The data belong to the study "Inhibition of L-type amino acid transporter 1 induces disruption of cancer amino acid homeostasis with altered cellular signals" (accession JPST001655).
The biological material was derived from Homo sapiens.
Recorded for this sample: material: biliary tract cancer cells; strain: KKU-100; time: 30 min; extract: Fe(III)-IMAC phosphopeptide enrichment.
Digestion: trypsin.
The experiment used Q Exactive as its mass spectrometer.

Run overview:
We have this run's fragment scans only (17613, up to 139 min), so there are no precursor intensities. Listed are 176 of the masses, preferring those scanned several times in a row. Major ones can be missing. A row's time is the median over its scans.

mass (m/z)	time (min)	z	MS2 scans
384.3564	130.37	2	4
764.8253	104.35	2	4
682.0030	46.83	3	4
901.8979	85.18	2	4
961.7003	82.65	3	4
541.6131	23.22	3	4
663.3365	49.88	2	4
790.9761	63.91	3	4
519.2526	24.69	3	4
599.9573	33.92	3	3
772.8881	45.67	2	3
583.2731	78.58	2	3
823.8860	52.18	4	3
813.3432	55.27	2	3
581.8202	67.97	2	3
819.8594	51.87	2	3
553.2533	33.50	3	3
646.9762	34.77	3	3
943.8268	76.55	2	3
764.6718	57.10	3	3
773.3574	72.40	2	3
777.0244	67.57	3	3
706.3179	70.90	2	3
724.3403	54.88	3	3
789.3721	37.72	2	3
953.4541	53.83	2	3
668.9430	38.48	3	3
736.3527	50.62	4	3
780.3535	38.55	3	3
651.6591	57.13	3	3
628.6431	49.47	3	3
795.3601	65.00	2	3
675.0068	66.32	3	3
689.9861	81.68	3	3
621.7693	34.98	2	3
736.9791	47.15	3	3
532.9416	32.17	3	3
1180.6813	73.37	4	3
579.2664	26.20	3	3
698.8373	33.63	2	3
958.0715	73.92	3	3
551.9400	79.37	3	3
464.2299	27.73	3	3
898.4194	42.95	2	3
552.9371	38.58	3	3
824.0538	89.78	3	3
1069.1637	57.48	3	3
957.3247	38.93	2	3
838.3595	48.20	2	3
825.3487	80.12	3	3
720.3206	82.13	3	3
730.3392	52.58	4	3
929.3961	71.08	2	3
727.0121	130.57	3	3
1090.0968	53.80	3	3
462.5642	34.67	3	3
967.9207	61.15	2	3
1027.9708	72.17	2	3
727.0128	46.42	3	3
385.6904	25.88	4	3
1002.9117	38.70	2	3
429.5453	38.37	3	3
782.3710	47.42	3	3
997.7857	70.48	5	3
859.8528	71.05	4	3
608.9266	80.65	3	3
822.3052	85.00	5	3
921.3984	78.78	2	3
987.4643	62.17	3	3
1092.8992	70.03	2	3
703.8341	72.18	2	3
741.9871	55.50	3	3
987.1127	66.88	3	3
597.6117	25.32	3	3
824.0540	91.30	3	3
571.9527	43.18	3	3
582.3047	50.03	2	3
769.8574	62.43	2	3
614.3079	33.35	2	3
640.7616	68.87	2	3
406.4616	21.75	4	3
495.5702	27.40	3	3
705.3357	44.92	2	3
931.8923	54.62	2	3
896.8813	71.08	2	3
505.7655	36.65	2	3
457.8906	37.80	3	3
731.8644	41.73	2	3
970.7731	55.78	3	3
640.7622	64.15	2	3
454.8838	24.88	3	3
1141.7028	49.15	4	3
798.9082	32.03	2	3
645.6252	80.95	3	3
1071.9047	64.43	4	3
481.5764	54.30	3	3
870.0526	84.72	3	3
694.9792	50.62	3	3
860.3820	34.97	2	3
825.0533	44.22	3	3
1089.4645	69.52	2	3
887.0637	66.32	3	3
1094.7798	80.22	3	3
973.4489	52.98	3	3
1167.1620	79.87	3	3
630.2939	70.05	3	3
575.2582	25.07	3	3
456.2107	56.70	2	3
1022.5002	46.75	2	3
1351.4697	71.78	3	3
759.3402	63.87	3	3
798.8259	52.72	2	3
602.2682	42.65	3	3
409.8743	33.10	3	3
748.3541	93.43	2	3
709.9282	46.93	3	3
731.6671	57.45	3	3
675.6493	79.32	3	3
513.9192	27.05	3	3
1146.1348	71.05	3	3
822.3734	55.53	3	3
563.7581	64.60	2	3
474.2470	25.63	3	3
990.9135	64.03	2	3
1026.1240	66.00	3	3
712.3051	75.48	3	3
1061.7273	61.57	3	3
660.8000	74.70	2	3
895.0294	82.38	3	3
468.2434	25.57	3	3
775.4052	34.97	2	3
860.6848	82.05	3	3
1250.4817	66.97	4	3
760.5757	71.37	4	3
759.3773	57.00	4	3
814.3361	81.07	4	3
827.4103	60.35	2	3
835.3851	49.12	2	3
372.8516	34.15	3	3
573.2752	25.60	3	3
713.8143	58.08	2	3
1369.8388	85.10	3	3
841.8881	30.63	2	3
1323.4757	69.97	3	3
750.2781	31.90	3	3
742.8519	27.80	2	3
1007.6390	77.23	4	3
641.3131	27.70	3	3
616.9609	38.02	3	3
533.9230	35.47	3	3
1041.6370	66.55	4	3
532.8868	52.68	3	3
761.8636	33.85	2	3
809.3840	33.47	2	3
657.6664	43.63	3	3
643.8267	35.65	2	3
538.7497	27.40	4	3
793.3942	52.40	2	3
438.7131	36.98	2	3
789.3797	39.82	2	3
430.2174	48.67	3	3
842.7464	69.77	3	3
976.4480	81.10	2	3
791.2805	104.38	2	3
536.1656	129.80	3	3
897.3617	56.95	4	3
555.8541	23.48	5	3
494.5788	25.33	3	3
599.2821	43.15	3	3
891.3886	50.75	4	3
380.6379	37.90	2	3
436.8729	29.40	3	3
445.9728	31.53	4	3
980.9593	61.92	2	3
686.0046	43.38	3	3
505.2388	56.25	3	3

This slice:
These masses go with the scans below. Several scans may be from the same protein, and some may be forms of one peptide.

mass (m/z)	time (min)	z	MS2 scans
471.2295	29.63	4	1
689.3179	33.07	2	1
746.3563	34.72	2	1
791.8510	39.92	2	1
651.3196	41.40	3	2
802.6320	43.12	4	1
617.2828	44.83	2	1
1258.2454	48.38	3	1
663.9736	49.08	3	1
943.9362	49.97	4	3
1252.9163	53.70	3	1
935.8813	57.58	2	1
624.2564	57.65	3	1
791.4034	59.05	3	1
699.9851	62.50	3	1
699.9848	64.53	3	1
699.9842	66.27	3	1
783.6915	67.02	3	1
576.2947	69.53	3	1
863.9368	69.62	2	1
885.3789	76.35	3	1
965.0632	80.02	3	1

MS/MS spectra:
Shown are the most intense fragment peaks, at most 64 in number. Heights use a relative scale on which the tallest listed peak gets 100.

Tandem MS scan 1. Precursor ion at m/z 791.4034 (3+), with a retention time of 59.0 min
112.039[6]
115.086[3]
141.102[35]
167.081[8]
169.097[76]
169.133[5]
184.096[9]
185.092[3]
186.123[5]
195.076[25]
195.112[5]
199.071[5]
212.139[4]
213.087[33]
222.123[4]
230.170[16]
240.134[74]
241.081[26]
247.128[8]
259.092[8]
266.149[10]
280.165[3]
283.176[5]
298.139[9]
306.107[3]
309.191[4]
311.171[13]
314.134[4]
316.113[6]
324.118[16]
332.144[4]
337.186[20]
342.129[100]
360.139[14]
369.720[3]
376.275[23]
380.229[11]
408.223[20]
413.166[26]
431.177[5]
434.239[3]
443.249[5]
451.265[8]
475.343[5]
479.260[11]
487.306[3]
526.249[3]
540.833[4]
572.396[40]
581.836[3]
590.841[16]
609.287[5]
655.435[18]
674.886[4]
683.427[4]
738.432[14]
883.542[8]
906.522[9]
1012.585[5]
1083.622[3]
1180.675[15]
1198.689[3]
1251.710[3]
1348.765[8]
Top candidate: unknown

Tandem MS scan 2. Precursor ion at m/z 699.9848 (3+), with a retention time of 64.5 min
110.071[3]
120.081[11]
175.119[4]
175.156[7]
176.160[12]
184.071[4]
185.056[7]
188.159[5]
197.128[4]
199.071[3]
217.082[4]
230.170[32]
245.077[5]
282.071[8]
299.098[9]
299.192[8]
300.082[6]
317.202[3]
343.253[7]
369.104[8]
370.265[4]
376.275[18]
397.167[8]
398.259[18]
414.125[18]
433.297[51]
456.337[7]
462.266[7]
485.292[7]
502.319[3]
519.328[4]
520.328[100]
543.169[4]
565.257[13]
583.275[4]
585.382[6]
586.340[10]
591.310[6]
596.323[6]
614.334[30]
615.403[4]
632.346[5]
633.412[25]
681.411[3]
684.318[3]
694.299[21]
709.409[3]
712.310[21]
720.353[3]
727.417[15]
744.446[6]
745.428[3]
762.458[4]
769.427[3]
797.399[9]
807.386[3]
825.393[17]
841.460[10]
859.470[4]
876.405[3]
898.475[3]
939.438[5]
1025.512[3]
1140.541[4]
Top candidate: (+229.16)-S(+79.97)VSEINS(+79.97)DDELSGK(+229.16) - confident, 99%
Marked peaks: 199.07 -> internal-SE-H2O, 217.08 -> internal-SE, 230.17 -> intact tag, 245.08 -> internal-DE, 376.28 -> y1, 397.17 -> b1, 398.26 -> b2-H3PO4, 433.30 -> y2, 485.29 -> b3-H3PO4, 502.32 -> y3-H2O, 520.33 -> y3, 565.26 -> b3-H2O, 614.33 -> b4-H3PO4, 615.40 -> y4-H2O, 633.41 -> y4, 684.32 -> a4, 712.31 -> b4, 727.42 -> b5-H3PO4, 744.45 -> y5-H2O, 745.43 -> y5-NH3, 762.46 -> y5, 797.40 -> a5, 807.39 -> b5-H2O, 825.39 -> b5, 841.46 -> b6-H3PO4, 859.47 -> y6-H2O, 939.44 -> b6

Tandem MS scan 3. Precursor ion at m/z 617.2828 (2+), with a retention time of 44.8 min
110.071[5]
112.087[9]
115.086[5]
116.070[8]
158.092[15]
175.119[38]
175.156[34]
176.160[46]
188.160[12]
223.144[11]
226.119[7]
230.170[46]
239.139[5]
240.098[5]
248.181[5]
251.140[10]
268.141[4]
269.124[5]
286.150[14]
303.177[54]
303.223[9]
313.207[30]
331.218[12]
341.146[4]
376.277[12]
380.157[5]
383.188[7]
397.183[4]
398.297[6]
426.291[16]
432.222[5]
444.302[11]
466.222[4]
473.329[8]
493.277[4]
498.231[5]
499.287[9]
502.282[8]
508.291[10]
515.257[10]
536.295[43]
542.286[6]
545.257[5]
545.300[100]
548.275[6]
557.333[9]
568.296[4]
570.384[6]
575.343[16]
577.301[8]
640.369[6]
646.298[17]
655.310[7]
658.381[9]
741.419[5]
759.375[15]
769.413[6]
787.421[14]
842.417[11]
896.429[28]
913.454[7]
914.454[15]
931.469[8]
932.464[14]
Top candidate: (+229.16)-T(+79.97)LMM(+15.99)EQR - confident, 98%
Marked peaks: 112.09 -> imm R-NH3, 158.09 -> y1-NH3, 175.12 -> y1, 230.17 -> intact tag, 286.15 -> y2-NH3, 303.18 -> y2, 383.19 -> a1, 426.29 -> b2-H3PO4, 432.22 -> y3, 515.26 -> y4-CH4SO, 557.33 -> b3-H3PO4, 568.30 -> precursor-H3PO4^2+, 646.30 -> y5-CH4SO, 655.31 -> b3

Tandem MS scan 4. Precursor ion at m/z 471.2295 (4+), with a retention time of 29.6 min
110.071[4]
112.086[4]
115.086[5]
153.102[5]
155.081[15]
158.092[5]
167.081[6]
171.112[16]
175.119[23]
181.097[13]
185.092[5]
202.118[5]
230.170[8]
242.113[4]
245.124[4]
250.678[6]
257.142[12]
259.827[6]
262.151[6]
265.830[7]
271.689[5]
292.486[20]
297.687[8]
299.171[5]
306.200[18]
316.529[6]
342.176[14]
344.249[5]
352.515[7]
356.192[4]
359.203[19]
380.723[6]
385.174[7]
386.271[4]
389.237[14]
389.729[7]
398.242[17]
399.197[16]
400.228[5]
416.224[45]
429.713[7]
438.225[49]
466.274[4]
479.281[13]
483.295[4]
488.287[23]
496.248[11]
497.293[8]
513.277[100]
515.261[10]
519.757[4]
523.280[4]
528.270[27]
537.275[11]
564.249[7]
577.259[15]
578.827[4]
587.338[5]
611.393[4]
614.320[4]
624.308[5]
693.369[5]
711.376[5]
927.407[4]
Top candidate: (+229.16)-RRS(+79.97)PS(+79.97)PTPTPGPSR - leaning, 70%; alternatively (+229.16)-RRS(+79.97)PSPT(+79.97)PTPGPSR - doubtful, 30%
Marked peaks (first sequence): 112.09 -> imm R-NH3, 155.08 -> internal-PG, 158.09 -> y1-NH3, 167.08 -> internal-PS-H2O, 175.12 -> y1, 185.09 -> internal-PS, 230.17 -> intact tag, 242.11 -> internal-GPS, 245.12 -> y2-NH3, 257.14 -> y5^2+, 262.15 -> y2, 271.69 -> b2^2+, 306.20 -> b3-H3PO4^2+, 342.18 -> y3-NH3, 356.19 -> y7^2+, 359.20 -> y3, 386.27 -> b1, 399.20 -> y4-NH3, 416.22 -> y4, 438.23 -> b5-H3PO4^2+, 496.25 -> y5-NH3, 513.28 -> y5, 537.28 -> b7-H3PO4^2+, 577.26 -> b7-H2O^2+, 611.39 -> b3-H3PO4, 614.32 -> y6, 693.37 -> y7-H2O, 711.38 -> y7

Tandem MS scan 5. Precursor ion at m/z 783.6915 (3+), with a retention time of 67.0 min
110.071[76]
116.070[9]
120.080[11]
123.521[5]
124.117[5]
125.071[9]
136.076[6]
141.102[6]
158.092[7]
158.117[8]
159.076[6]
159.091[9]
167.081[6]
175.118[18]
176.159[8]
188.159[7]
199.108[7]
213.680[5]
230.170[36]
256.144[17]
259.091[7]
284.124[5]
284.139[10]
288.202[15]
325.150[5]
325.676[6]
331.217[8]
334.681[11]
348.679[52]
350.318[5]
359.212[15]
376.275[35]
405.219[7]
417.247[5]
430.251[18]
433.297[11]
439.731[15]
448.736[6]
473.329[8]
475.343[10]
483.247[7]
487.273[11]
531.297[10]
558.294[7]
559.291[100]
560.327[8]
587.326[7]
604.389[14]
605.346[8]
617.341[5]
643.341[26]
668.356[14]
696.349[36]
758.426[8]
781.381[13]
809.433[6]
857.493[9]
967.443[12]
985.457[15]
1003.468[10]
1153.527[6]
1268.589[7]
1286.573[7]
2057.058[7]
Top candidate: (+229.16)-EAEHLSS(+79.97)PWGESSPEELR - tentative, 50%; alternatively (+229.16)-EAEHLS(+79.97)SPWGESSPEELR - doubtful, 35%; alternatively (+229.16)-EAEHLSSPWGESS(+79.97)PEELR - doubtful, 10%
Marked peaks (first sequence): 110.07 -> imm H, 158.09 -> y1-NH3, 159.09 -> imm W, 175.12 -> y1, 230.17 -> intact tag, 256.14 -> internal-PW-CO, 259.09 -> internal-EE, 284.14 -> internal-PW, 288.20 -> y2, 331.22 -> a1, 348.68 -> b4^2+, 359.21 -> b1, 405.22 -> b5^2+, 417.25 -> y3, 430.25 -> b2, 439.73 -> b6-H2O^2+, 448.74 -> b6^2+, 483.25 -> b7-H3PO4^2+, 531.30 -> a3, 559.29 -> b3, 643.34 -> y5, 668.36 -> a4, 696.35 -> b4, 809.43 -> b5, 985.46 -> y9-H2O, 1003.47 -> y9, 1268.59 -> y11-H2O

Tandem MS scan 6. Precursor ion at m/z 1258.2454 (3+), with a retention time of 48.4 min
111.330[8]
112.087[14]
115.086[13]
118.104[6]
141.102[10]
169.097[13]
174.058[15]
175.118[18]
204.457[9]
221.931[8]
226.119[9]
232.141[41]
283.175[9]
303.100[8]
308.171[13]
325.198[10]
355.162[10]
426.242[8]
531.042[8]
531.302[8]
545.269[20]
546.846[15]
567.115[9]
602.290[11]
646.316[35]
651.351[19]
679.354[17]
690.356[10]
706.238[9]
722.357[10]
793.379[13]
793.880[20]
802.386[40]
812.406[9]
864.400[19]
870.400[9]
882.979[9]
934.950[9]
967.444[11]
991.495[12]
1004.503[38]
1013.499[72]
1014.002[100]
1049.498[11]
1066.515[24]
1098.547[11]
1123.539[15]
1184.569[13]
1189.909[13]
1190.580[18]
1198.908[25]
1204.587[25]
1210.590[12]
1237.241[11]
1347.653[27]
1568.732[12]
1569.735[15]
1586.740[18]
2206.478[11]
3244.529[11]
Top candidate: (+42.01)-MEPAPARS(+79.97)PRPQQDPARPQEPTM(+15.99)PPPETPSEGR - leaning, 65%; alternatively (+42.01)-MEPAPARSPRPQQDPARPQEPT(+79.97)M(+15.99)PPPETPSEGR - doubtful, 25%
Marked peaks (first sequence): 112.09 -> imm R-NH3, 174.06 -> b1, 175.12 -> y1, 232.14 -> y2, 303.10 -> b2, 325.20 -> internal-PAR, 355.16 -> internal-PQE, 545.27 -> y5, 646.32 -> y6, 679.35 -> internal-PARPQE, 722.36 -> internal-PRPQQD, 793.38 -> b14-H3PO4^2+, 793.88 -> b14-H3PO4^2+ M+1, 864.40 -> b8-H3PO4, 1049.50 -> y10-NH3, 1066.52 -> y10, 1347.65 -> y13-CH4SO

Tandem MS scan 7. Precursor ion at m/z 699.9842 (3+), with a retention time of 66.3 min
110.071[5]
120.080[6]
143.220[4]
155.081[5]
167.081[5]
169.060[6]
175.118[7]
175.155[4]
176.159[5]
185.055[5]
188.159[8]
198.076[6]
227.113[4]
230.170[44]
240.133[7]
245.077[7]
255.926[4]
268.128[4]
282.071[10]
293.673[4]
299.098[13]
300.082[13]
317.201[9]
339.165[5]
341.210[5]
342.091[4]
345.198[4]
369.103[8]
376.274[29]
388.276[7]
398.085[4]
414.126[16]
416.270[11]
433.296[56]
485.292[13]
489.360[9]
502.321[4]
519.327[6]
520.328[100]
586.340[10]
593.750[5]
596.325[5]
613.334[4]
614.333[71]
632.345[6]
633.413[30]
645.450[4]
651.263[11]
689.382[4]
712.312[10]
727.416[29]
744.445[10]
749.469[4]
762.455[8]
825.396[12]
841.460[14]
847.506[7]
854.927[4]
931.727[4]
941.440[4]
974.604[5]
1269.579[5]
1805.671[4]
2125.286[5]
The same precursor as scan 2, but 2 min later. A modification may sit on another residue here, which would move the fragments between the two sites. Recurring here: scan 2's b4, b5, y1, y2, y3, y4 and y5.
Top candidate: (+229.16)-SVS(+79.97)EINS(+79.97)DDELSGK(+229.16) - confident, 99%
Marked peaks: 230.17 -> intact tag, 245.08 -> internal-DE, 317.20 -> b1, 376.27 -> y1, 388.28 -> a2, 416.27 -> b2, 433.30 -> y2, 485.29 -> b3-H3PO4, 502.32 -> y3-H2O, 520.33 -> y3, 614.33 -> b4-H3PO4, 633.41 -> y4, 712.31 -> b4, 727.42 -> b5-H3PO4, 744.45 -> y5-H2O, 762.46 -> y5, 825.40 -> b5, 841.46 -> b6-H3PO4

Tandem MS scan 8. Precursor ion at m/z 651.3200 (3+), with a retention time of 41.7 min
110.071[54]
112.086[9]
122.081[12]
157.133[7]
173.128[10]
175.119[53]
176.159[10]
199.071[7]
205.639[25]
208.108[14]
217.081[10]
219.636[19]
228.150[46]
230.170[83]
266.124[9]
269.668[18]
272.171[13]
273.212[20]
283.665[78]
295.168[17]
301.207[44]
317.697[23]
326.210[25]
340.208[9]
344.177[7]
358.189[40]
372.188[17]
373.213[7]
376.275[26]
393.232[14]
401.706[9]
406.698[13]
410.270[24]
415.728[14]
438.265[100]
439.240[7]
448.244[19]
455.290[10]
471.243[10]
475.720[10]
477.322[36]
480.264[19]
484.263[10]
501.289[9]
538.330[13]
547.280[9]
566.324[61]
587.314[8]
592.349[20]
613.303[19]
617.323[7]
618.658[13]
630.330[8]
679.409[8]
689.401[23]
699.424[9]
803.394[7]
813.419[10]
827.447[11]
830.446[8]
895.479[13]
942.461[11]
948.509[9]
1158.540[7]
Top candidate: (+229.16)-AHQITDESLES(+79.97)TRR - tentative, 45%; alternatively (+229.16)-AHQITDESLEST(+79.97)RR - doubtful, 35%; alternatively (+229.16)-AHQITDES(+79.97)LESTRR - doubtful, 15%
Marked peaks (first sequence): 110.07 -> imm H, 112.09 -> imm R-NH3, 175.12 -> y1, 199.07 -> internal-TD-H2O, 217.08 -> internal-TD, 219.64 -> b2^2+, 230.17 -> intact tag, 266.12 -> internal-HQ, 273.21 -> a1, 283.67 -> b3^2+, 301.21 -> b1, 340.21 -> b4^2+, 410.27 -> a2, 415.73 -> y7-H3PO4^2+, 438.27 -> b2, 439.24 -> b6-H2O^2+, 448.24 -> b6^2+, 501.29 -> y4-H3PO4, 538.33 -> a3, 547.28 -> b8-H2O^2+, 566.32 -> b3, 618.66 -> precursor-H3PO4^3+, 630.33 -> y5-H3PO4, 679.41 -> b4, 830.45 -> y7-H3PO4, 895.48 -> b6

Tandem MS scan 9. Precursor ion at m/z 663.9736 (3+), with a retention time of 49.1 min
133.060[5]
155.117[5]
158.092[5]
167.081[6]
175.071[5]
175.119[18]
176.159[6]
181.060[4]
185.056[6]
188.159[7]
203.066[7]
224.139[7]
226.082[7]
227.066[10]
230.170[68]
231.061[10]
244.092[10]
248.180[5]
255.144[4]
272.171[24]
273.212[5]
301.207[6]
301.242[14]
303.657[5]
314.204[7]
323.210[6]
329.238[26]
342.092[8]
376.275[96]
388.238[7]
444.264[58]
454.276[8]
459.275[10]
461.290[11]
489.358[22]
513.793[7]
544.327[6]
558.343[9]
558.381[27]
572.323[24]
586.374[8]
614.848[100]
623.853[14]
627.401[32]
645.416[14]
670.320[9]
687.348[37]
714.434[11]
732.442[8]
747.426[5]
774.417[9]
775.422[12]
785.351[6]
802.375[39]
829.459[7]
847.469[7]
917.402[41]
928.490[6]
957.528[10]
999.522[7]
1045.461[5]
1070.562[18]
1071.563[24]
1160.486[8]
Top candidate: (+229.16)-VDQDDDQDSSS(+79.97)LK(+229.16) - fairly confident, 90%; alternatively (+229.16)-VDQDDDQDSS(+79.97)SLK(+229.16) - doubtful, 5%
Marked peaks (first sequence): 175.07 -> internal-SS, 185.06 -> internal-DS-H2O, 203.07 -> internal-DS, 230.17 -> intact tag, 231.06 -> internal-DD, 244.09 -> internal-DQ, 301.24 -> a1, 323.21 -> y4-H3PO4^2+, 329.24 -> b1, 376.28 -> y1, 444.26 -> b2, 489.36 -> y2, 544.33 -> a3, 558.38 -> y3-H3PO4, 572.32 -> b3, 645.42 -> y4-H3PO4, 670.32 -> b4-NH3, 687.35 -> b4, 732.44 -> y5-H3PO4, 785.35 -> b5-NH3, 802.38 -> b5, 847.47 -> y6-H3PO4, 917.40 -> b6, 1045.46 -> b7, 1160.49 -> b8

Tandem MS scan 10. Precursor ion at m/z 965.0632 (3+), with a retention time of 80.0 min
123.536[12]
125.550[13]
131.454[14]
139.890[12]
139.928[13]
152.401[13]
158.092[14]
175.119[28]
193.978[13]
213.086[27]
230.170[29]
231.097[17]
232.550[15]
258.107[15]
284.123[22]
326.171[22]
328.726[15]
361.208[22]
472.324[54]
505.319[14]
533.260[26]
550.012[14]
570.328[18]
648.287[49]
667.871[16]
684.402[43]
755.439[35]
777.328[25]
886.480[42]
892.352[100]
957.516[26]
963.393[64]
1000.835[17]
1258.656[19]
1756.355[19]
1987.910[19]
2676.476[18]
Top candidate: (+229.16)-MGDDEDAC(+57.02)S(+79.97)DTEATEAMAPDILAR - tentative, 60%; alternatively (+229.16)-MGDDEDAC(+57.02)SDT(+79.97)EATEAMAPDILAR - doubtful, 35%
Marked peaks (first sequence): 158.09 -> y1-NH3, 175.12 -> y1, 213.09 -> internal-PD, 230.17 -> intact tag, 231.10 -> internal-TE, 284.12 -> internal-APD, 326.17 -> internal-PDI, 361.21 -> b1, 472.32 -> y4, 533.26 -> b3, 570.33 -> y5-NH3, 648.29 -> b4, 684.40 -> y6, 755.44 -> y7, 777.33 -> b5, 886.48 -> y8, 892.35 -> b6, 957.52 -> y9, 963.39 -> b7, 1258.66 -> y12

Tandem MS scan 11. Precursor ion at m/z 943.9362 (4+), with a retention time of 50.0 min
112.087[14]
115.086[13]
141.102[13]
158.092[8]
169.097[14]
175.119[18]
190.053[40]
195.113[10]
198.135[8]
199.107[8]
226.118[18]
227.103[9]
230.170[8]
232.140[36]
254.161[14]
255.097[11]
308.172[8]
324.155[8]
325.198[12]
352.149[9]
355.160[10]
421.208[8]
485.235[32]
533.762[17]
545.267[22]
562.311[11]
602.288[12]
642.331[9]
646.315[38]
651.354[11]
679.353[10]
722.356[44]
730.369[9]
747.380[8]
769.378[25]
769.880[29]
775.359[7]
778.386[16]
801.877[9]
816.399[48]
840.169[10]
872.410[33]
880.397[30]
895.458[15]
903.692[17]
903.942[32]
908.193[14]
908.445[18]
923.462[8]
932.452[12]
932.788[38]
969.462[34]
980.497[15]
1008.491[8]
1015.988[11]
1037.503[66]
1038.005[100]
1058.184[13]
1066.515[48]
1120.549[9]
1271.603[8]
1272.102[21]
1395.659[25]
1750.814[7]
Top candidate: (+42.01)-M(+15.99)EPAPARS(+79.97)PRPQQDPARPQEPTMPPPETPSEGR - fairly confident, 90%
Marked peaks: 112.09 -> imm R-NH3, 158.09 -> y1-NH3, 175.12 -> y1, 190.05 -> b1, 232.14 -> y2, 255.10 -> b2-CH4SO, 324.16 -> internal-PPE, 325.20 -> internal-PAR, 352.15 -> b3-CH4SO, 355.16 -> internal-PQE, 421.21 -> internal-PPPE, 485.24 -> y9^2+, 533.76 -> y10^2+, 545.27 -> y5, 646.32 -> y6, 679.35 -> internal-PARPQE, 722.36 -> internal-PRPQQD, 747.38 -> b7-CH4SO, 775.36 -> y7, 872.41 -> y8, 880.40 -> b8-H3PO4, 932.45 -> y25^3+, 932.79 -> y25^3+ M+1, 969.46 -> y9, 1037.50 -> y19^2+, 1038.01 -> y19^2+ M+1, 1066.52 -> y10, 1271.60 -> y23^2+, 1272.10 -> y23^2+ M+1, 1395.66 -> y13, 1750.81 -> b32-H3PO4^2+

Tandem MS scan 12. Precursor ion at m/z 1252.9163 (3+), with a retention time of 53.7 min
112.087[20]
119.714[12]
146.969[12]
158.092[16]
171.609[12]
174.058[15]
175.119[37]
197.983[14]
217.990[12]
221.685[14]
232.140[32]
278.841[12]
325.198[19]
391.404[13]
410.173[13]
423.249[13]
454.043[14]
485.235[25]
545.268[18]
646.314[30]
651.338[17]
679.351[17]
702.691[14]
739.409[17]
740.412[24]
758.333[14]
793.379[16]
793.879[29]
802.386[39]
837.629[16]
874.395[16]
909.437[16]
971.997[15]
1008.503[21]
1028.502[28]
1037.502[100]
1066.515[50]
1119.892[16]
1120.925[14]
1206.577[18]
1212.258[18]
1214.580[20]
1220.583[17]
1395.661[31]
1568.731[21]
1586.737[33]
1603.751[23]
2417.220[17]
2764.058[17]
Relative to scan 11, the neutral mass is about 15.99 Da lighter. The peaks in common include scan 11's y1, y2, y5, y6, y9^2+, y10, y13 and y19^2+.
Top candidate: (+42.01)-MEPAPARS(+79.97)PRPQQDPARPQEPTMPPPETPSEGR - fairly confident, 85%; alternatively (+42.01)-MEPAPARSPRPQQDPARPQEPT(+79.97)MPPPETPSEGR - doubtful, 5%
Marked peaks (first sequence): 112.09 -> imm R-NH3, 158.09 -> y1-NH3, 174.06 -> b1, 175.12 -> y1, 232.14 -> y2, 325.20 -> internal-PAR, 485.24 -> y9^2+, 545.27 -> y5, 646.31 -> y6, 679.35 -> internal-PARPQE, 758.33 -> y7-NH3, 793.38 -> b14-H3PO4^2+, 793.88 -> b14-H3PO4^2+ M+1, 1028.50 -> y19-H2O^2+, 1037.50 -> y19^2+, 1066.52 -> y10, 1395.66 -> y13, 1586.74 -> y28-NH3^2+

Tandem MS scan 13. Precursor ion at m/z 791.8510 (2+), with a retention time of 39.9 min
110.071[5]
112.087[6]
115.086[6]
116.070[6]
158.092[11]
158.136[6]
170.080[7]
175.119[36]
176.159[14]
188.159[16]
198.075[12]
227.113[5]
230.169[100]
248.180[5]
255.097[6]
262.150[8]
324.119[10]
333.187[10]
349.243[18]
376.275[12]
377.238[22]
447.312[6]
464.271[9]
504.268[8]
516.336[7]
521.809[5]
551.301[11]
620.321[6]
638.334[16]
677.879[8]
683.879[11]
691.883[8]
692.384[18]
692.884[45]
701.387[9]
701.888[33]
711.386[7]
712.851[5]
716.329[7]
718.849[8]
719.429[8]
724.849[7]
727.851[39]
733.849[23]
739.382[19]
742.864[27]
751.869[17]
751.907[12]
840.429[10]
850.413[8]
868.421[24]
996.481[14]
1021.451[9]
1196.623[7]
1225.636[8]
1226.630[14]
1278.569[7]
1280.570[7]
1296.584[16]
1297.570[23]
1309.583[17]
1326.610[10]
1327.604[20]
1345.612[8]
Top candidate: (+229.16)-FSSSTEQSS(+79.97)ASR - leaning, 65%; alternatively (+229.16)-FSSSTEQS(+79.97)SASR - doubtful, 30%
Marked peaks (first sequence): 112.09 -> imm R-NH3, 158.09 -> y1-NH3, 175.12 -> y1, 230.17 -> intact tag, 262.15 -> y2, 333.19 -> y3, 349.24 -> a1, 377.24 -> b1, 464.27 -> b2, 551.30 -> b3, 620.32 -> b4-H2O, 638.33 -> b4, 711.39 -> a5, 739.38 -> b5, 742.86 -> precursor-H3PO4^2+, 840.43 -> a6, 850.41 -> b6-H2O, 868.42 -> b6, 996.48 -> b7, 1021.45 -> y10-H3PO4

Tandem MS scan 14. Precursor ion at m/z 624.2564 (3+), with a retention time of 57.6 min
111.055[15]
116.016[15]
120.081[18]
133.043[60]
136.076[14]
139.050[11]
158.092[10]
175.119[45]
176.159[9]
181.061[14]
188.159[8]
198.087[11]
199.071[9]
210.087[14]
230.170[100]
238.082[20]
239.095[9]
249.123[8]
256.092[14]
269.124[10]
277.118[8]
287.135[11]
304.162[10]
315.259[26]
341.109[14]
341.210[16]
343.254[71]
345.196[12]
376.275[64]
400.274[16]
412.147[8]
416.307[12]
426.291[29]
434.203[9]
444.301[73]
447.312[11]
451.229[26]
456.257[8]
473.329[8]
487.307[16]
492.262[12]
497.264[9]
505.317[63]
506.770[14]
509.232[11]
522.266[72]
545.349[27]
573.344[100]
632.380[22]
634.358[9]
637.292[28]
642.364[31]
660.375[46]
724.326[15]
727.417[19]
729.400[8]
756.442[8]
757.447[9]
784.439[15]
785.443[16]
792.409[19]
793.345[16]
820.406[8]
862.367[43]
Top candidate: (+229.16)-LTESC(+57.02)C(+57.02)S(+79.97)SDAFER - fairly confident, 95%
Marked peaks: 120.08 -> imm F, 133.04 -> imm C(cam), 158.09 -> y1-NH3, 175.12 -> y1, 230.17 -> intact tag, 249.12 -> internal-FE-CO, 277.12 -> internal-FE, 287.14 -> y2-NH3, 304.16 -> y2, 315.26 -> a1, 343.25 -> b1, 416.31 -> a2, 426.29 -> b2-H2O, 434.20 -> y3-NH3, 444.30 -> b2, 451.23 -> y3, 522.27 -> y4, 545.35 -> a3, 573.34 -> b3, 632.38 -> a4, 637.29 -> y5, 642.36 -> b4-H2O, 660.38 -> b4, 724.33 -> y6, 792.41 -> a5, 793.35 -> y7-H3PO4, 820.41 -> b5

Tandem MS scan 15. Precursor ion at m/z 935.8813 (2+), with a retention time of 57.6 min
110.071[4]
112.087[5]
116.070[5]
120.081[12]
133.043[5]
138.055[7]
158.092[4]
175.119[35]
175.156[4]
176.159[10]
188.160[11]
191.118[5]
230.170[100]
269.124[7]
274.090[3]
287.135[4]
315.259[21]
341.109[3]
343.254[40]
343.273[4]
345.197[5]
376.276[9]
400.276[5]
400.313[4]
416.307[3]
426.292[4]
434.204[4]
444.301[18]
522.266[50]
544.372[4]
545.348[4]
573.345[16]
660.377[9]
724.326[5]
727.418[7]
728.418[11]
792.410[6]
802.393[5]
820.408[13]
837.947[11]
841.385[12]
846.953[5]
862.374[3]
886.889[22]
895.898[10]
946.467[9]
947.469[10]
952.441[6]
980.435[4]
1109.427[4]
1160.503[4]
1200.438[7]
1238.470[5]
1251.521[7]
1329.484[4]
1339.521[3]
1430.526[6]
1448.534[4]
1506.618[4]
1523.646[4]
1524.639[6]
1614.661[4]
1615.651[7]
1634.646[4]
The same neutral mass as scan 14, at another charge and at about the same time. Recurring here: scan 14's b1, b2, b3, b4, b5, y1, y4 and y6.
Top candidate: (+229.16)-LTESC(+57.02)C(+57.02)S(+79.97)SDAFER - fairly confident, 95%
Marked peaks: 112.09 -> imm R-NH3, 120.08 -> imm F, 133.04 -> imm C(cam), 158.09 -> y1-NH3, 175.12 -> y1, 230.17 -> intact tag, 287.14 -> y2-NH3, 315.26 -> a1, 343.25 -> b1, 416.31 -> a2, 426.29 -> b2-H2O, 434.20 -> y3-NH3, 444.30 -> b2, 522.27 -> y4, 545.35 -> a3, 573.35 -> b3, 660.38 -> b4, 724.33 -> y6, 792.41 -> a5, 802.39 -> b5-H2O, 820.41 -> b5, 886.89 -> precursor-H3PO4^2+, 952.44 -> a6, 980.44 -> b6, 1200.44 -> y10-H3PO4, 1251.52 -> b9-H3PO4, 1329.48 -> y11-H3PO4, 1430.53 -> y12-H3PO4

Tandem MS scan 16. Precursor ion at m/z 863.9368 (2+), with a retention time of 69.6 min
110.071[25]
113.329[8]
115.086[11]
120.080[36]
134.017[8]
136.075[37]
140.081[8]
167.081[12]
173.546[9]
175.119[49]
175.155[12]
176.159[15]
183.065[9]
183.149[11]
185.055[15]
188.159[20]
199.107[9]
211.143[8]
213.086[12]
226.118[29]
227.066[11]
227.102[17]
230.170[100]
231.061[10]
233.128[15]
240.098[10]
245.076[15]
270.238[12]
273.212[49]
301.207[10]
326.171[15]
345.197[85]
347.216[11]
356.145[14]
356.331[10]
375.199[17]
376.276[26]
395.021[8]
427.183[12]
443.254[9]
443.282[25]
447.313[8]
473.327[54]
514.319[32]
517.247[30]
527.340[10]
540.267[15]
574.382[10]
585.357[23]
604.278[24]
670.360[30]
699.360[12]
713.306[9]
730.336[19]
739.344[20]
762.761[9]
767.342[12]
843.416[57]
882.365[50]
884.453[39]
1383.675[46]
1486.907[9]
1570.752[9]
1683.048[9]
Top candidate: (+229.16)-DPIDVDLPEEAER - confident, 99%
Marked peaks: 175.12 -> y1, 230.17 -> intact tag, 326.17 -> internal-PID, 345.20 -> b1, 356.15 -> internal-PEE, 375.20 -> y3, 427.18 -> internal-PEEA, 527.34 -> a3, 540.27 -> internal-PIDVD, 670.36 -> b4, 713.31 -> y6-NH3, 730.34 -> y6, 843.42 -> y7, 884.45 -> b6

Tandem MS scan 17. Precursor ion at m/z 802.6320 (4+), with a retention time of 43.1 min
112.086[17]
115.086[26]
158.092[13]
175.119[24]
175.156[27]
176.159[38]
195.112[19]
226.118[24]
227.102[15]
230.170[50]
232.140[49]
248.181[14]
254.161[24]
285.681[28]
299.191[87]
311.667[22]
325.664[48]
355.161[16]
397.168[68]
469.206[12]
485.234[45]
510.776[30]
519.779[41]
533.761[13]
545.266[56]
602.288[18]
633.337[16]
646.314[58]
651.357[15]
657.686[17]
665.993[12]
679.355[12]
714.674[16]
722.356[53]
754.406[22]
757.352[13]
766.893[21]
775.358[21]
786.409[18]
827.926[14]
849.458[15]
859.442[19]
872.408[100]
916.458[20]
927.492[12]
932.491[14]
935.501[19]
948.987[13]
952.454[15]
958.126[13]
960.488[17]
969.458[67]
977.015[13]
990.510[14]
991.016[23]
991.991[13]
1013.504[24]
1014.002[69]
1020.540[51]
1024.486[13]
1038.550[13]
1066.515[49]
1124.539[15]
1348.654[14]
Relative to scan 11, the neutral mass is about 565.22 Da lighter. Recurring here: that scan's y5, y6, y7, y8, y9, y9^2+, y10 and y10^2+.
Top candidate: (+229.16)-S(+79.97)PRPQQDPARPQEPTM(+15.99)PPPETPSEGR - fairly confident, 90%
Marked peaks: 112.09 -> imm R-NH3, 158.09 -> y1-NH3, 175.12 -> y1, 195.11 -> internal-PP, 226.12 -> internal-PQ, 227.10 -> internal-EP, 230.17 -> intact tag, 232.14 -> y2, 254.16 -> internal-PR, 325.66 -> b3^2+, 355.16 -> internal-PQE, 397.17 -> b1, 469.21 -> internal-PQQD, 485.23 -> y9^2+, 510.78 -> b7-H3PO4^2+, 533.76 -> y10^2+, 545.27 -> y5, 646.31 -> y6, 679.36 -> internal-PARPQE, 714.67 -> b16^3+, 722.36 -> internal-PRPQQD, 757.35 -> y7-H2O, 775.36 -> y7, 872.41 -> y8, 948.99 -> b15-H3PO4^2+, 969.46 -> y9, 1020.54 -> b7-H3PO4, 1066.52 -> y10, 1348.65 -> y24-H2O^2+

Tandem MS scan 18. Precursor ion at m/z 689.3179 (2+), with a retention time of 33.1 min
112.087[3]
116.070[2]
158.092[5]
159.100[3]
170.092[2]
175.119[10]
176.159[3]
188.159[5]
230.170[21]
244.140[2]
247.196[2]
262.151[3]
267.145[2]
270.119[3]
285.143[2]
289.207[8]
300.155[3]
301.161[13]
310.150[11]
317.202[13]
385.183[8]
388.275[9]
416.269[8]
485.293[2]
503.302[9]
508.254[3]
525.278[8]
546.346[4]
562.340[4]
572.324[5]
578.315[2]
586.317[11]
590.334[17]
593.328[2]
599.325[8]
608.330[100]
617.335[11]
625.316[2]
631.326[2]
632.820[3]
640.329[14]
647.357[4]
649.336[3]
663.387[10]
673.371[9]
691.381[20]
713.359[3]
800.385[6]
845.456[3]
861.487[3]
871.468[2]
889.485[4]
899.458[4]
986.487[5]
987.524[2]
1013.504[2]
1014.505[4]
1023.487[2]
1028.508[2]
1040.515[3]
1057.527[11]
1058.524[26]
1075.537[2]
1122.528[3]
Top candidate: (+229.16)-SVSSTPTM(+15.99)S(+79.97)R - leaning, 65%; alternatively (+229.16)-SVSSTPT(+79.97)M(+15.99)SR - doubtful, 25%
Marked peaks (first sequence): 112.09 -> imm R-NH3, 158.09 -> y1-NH3, 175.12 -> y1, 230.17 -> intact tag, 244.14 -> y2-H3PO4, 289.21 -> a1, 300.16 -> internal-TPT, 317.20 -> b1, 388.28 -> a2, 416.27 -> b2, 485.29 -> b3-H2O, 503.30 -> b3, 562.34 -> a4, 572.32 -> b4-H2O, 590.33 -> b4, 640.33 -> precursor-H3PO4^2+, 663.39 -> a5, 673.37 -> b5-H2O, 691.38 -> b5, 861.49 -> a7, 871.47 -> b7-H2O, 889.49 -> b7

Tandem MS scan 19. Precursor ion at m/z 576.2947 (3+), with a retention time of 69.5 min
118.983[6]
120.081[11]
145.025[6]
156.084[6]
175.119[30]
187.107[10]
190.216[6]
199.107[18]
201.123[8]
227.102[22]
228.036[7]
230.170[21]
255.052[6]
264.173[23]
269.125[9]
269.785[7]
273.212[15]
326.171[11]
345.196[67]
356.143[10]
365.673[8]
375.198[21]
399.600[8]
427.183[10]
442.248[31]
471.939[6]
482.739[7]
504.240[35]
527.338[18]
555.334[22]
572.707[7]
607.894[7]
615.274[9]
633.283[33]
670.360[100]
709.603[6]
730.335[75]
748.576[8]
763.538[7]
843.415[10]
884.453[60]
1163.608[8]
The same neutral mass as scan 16, at another charge and at about the same time. Shared peaks include scan 16's b1, b4, b6, y1, y3, y6 and y7.
Top candidate: (+229.16)-DPIDVDLPEEAER - confident, 99%
Marked peaks: 175.12 -> y1, 199.11 -> internal-PE-CO, 227.10 -> internal-PE, 230.17 -> intact tag, 326.17 -> internal-PID, 345.20 -> b1, 356.14 -> internal-PEE, 365.67 -> y6^2+, 375.20 -> y3, 427.18 -> internal-PEEA, 442.25 -> b2, 504.24 -> y4, 527.34 -> a3, 555.33 -> b3, 615.27 -> y5-H2O, 633.28 -> y5, 670.36 -> b4, 730.34 -> y6, 843.42 -> y7, 884.45 -> b6

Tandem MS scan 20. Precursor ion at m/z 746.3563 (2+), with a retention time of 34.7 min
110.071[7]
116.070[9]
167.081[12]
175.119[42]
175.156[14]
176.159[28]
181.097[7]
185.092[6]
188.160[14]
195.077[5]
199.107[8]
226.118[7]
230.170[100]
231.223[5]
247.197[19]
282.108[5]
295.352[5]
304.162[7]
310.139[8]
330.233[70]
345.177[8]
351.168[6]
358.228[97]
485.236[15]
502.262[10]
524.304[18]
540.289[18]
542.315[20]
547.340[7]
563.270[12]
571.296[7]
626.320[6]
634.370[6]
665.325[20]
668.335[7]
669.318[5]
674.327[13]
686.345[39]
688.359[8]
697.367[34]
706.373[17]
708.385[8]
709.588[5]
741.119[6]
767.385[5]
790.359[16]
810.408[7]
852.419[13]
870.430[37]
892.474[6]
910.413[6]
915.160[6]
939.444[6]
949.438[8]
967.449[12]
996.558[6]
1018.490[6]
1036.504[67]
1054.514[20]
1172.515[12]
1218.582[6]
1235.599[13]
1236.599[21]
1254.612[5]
Top candidate: (+229.16)-QPS(+79.97)PSPSPTER - tentative, 60%; alternatively (+229.16)-QPSPS(+79.97)PSPTER - doubtful, 35%
Marked peaks (first sequence): 167.08 -> internal-PS-H2O, 175.12 -> y1, 181.10 -> internal-PT-H2O, 185.09 -> internal-PS, 199.11 -> internal-PT, 230.17 -> intact tag, 304.16 -> y2, 330.23 -> a1, 358.23 -> b1, 485.24 -> y4-NH3, 502.26 -> y4, 524.30 -> b3-H3PO4, 668.34 -> y6-H2O, 669.32 -> y6-NH3, 686.35 -> y6, 697.37 -> precursor-H3PO4^2+, 708.39 -> b5-H3PO4, 852.42 -> y8-H2O, 870.43 -> y8, 892.47 -> b7-H3PO4, 939.44 -> y9-H3PO4, 1036.50 -> y10-H3PO4

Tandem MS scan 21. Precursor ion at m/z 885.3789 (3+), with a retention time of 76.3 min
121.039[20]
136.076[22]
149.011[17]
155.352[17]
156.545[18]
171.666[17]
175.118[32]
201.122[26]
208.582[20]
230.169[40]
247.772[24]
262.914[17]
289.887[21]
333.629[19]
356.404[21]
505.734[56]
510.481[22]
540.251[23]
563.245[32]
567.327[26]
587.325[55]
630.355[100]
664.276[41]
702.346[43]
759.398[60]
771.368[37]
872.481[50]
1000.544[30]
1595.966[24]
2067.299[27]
Top candidate: (+229.16)-ELDDS(+79.97)SS(+79.97)ESSDLQLEGPSTLR - doubtful, 10%; alternatively (+229.16)-ELDDS(+79.97)SSES(+79.97)SDLQLEGPSTLR - doubtful, 10%; alternatively (+229.16)-ELDDS(+79.97)SSESS(+79.97)DLQLEGPSTLR - doubtful, 10%; alternatively (+229.16)-ELDDSS(+79.97)S(+79.97)ESSDLQLEGPSTLR - doubtful, 10%; alternatively something else - tentative, 60%
Marked peaks (first sequence): 175.12 -> y1, 230.17 -> intact tag, 587.33 -> b3, 630.36 -> y6, 702.35 -> b4, 759.40 -> y7, 771.37 -> b5-H3PO4, 872.48 -> y8, 1000.54 -> y9

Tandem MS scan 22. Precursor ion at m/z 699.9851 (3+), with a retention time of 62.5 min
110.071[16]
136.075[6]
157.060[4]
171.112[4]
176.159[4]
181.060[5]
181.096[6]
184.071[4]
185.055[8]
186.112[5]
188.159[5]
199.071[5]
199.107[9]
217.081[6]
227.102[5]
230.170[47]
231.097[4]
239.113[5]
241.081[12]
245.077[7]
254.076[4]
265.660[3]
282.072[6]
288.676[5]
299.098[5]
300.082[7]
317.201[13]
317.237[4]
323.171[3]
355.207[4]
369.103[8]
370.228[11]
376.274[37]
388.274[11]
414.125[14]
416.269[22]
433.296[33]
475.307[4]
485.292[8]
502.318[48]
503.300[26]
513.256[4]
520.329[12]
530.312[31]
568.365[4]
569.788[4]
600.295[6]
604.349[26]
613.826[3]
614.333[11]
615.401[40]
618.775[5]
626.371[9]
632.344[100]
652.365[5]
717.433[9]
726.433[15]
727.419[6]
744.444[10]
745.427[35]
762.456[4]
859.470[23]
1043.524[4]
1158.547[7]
Same precursor as scan 7, but 4 min earlier. A modification may sit on another residue here, which would move the fragments between the two sites. The peaks in common include that scan's b1, b2, y1 and y2.
Top candidate: (+229.16)-SVSEINS(+79.97)DDELS(+79.97)GK(+229.16) - confident, 99%
Marked peaks: 199.07 -> internal-SE-H2O, 217.08 -> internal-SE, 230.17 -> intact tag, 245.08 -> internal-DE, 317.20 -> b1, 376.27 -> y1, 388.27 -> a2, 416.27 -> b2, 433.30 -> y2, 475.31 -> a3, 485.29 -> b3-H2O, 502.32 -> y3-H3PO4, 503.30 -> b3, 600.30 -> y3, 604.35 -> a4, 614.33 -> b4-H2O, 615.40 -> y4-H3PO4, 632.34 -> b4, 717.43 -> a5, 727.42 -> b5-H2O, 744.44 -> y5-H3PO4, 745.43 -> b5, 859.47 -> b6, 1043.52 -> b8-H3PO4, 1158.55 -> b9-H3PO4

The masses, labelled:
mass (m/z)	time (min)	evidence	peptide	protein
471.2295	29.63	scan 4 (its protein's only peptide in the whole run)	(+229.16)-RRS(+79.97)PS(+79.97)PTPTPGPSR (site uncertain)	CENPA (rests on one peptide)
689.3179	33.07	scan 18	(+229.16)-SVSSTPTM(+15.99)S(+79.97)R (site uncertain)	TMF1
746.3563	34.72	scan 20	(+229.16)-QPS(+79.97)PSPSPTER (site uncertain)	PML
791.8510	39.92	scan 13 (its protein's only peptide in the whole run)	(+229.16)-FSSSTEQSS(+79.97)ASR (site uncertain)	DVL3 (or a close relative) (rests on one peptide)
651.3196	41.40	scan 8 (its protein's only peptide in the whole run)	(+229.16)-AHQITDESLES(+79.97)TRR (site uncertain)	SNAP23 (rests on one peptide)
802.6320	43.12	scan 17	(+229.16)-S(+79.97)PRPQQDPARPQEPTM(+15.99)PPPETPSEGR	PML
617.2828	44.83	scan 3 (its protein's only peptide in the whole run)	(+229.16)-T(+79.97)LMM(+15.99)EQR	SLC12A7 (or a close relative) (rests on one peptide)
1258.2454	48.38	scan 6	(+42.01)-MEPAPARS(+79.97)PRPQQDPARPQEPTM(+15.99)PPPETPSEGR (site uncertain)	PML
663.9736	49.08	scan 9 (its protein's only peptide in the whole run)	(+229.16)-VDQDDDQDSSS(+79.97)LK(+229.16) (site uncertain)	RNF214 (rests on one peptide)
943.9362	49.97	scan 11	(+42.01)-M(+15.99)EPAPARS(+79.97)PRPQQDPARPQEPTMPPPETPSEGR	PML
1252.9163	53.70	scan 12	(+42.01)-MEPAPARS(+79.97)PRPQQDPARPQEPTMPPPETPSEGR (site uncertain)	PML
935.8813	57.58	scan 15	(+229.16)-LTESC(+57.02)C(+57.02)S(+79.97)SDAFER	TMF1
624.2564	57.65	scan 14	(+229.16)-LTESC(+57.02)C(+57.02)S(+79.97)SDAFER	TMF1
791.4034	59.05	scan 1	unlabelled	-
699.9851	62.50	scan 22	(+229.16)-SVSEINS(+79.97)DDELS(+79.97)GK(+229.16)	TMF1
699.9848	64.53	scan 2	(+229.16)-S(+79.97)VSEINS(+79.97)DDELSGK(+229.16)	TMF1
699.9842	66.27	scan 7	(+229.16)-SVS(+79.97)EINS(+79.97)DDELSGK(+229.16)	TMF1
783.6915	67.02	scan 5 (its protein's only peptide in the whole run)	(+229.16)-EAEHLSS(+79.97)PWGESSPEELR (site uncertain)	WDR59 (rests on one peptide)
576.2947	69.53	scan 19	(+229.16)-DPIDVDLPEEAER	PML
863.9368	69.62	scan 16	(+229.16)-DPIDVDLPEEAER	PML
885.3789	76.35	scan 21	(+229.16)-ELDDS(+79.97)SS(+79.97)ESSDLQLEGPSTLR (only a guess)	PML, if the peptide is right
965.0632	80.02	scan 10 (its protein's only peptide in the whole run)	(+229.16)-MGDDEDAC(+57.02)S(+79.97)DTEATEAMAPDILAR (site uncertain)	PPP1R2 (rests on one peptide)

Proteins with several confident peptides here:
- Scans 2, 7, 14, 15, 18 and 22: 3 peptides of TATA element modulatory factor (TMF1, P82094). These scans cover residues 313-325, 338-351 and 925-934 of its 1093 residues.
- Scans 6, 11, 12, 16, 17, 19 and 20: 4 peptides of Protein PML (PML, P29590). These scans cover residues 1-44 and 412-424 of its 882 residues. Scan 21 may belong here too.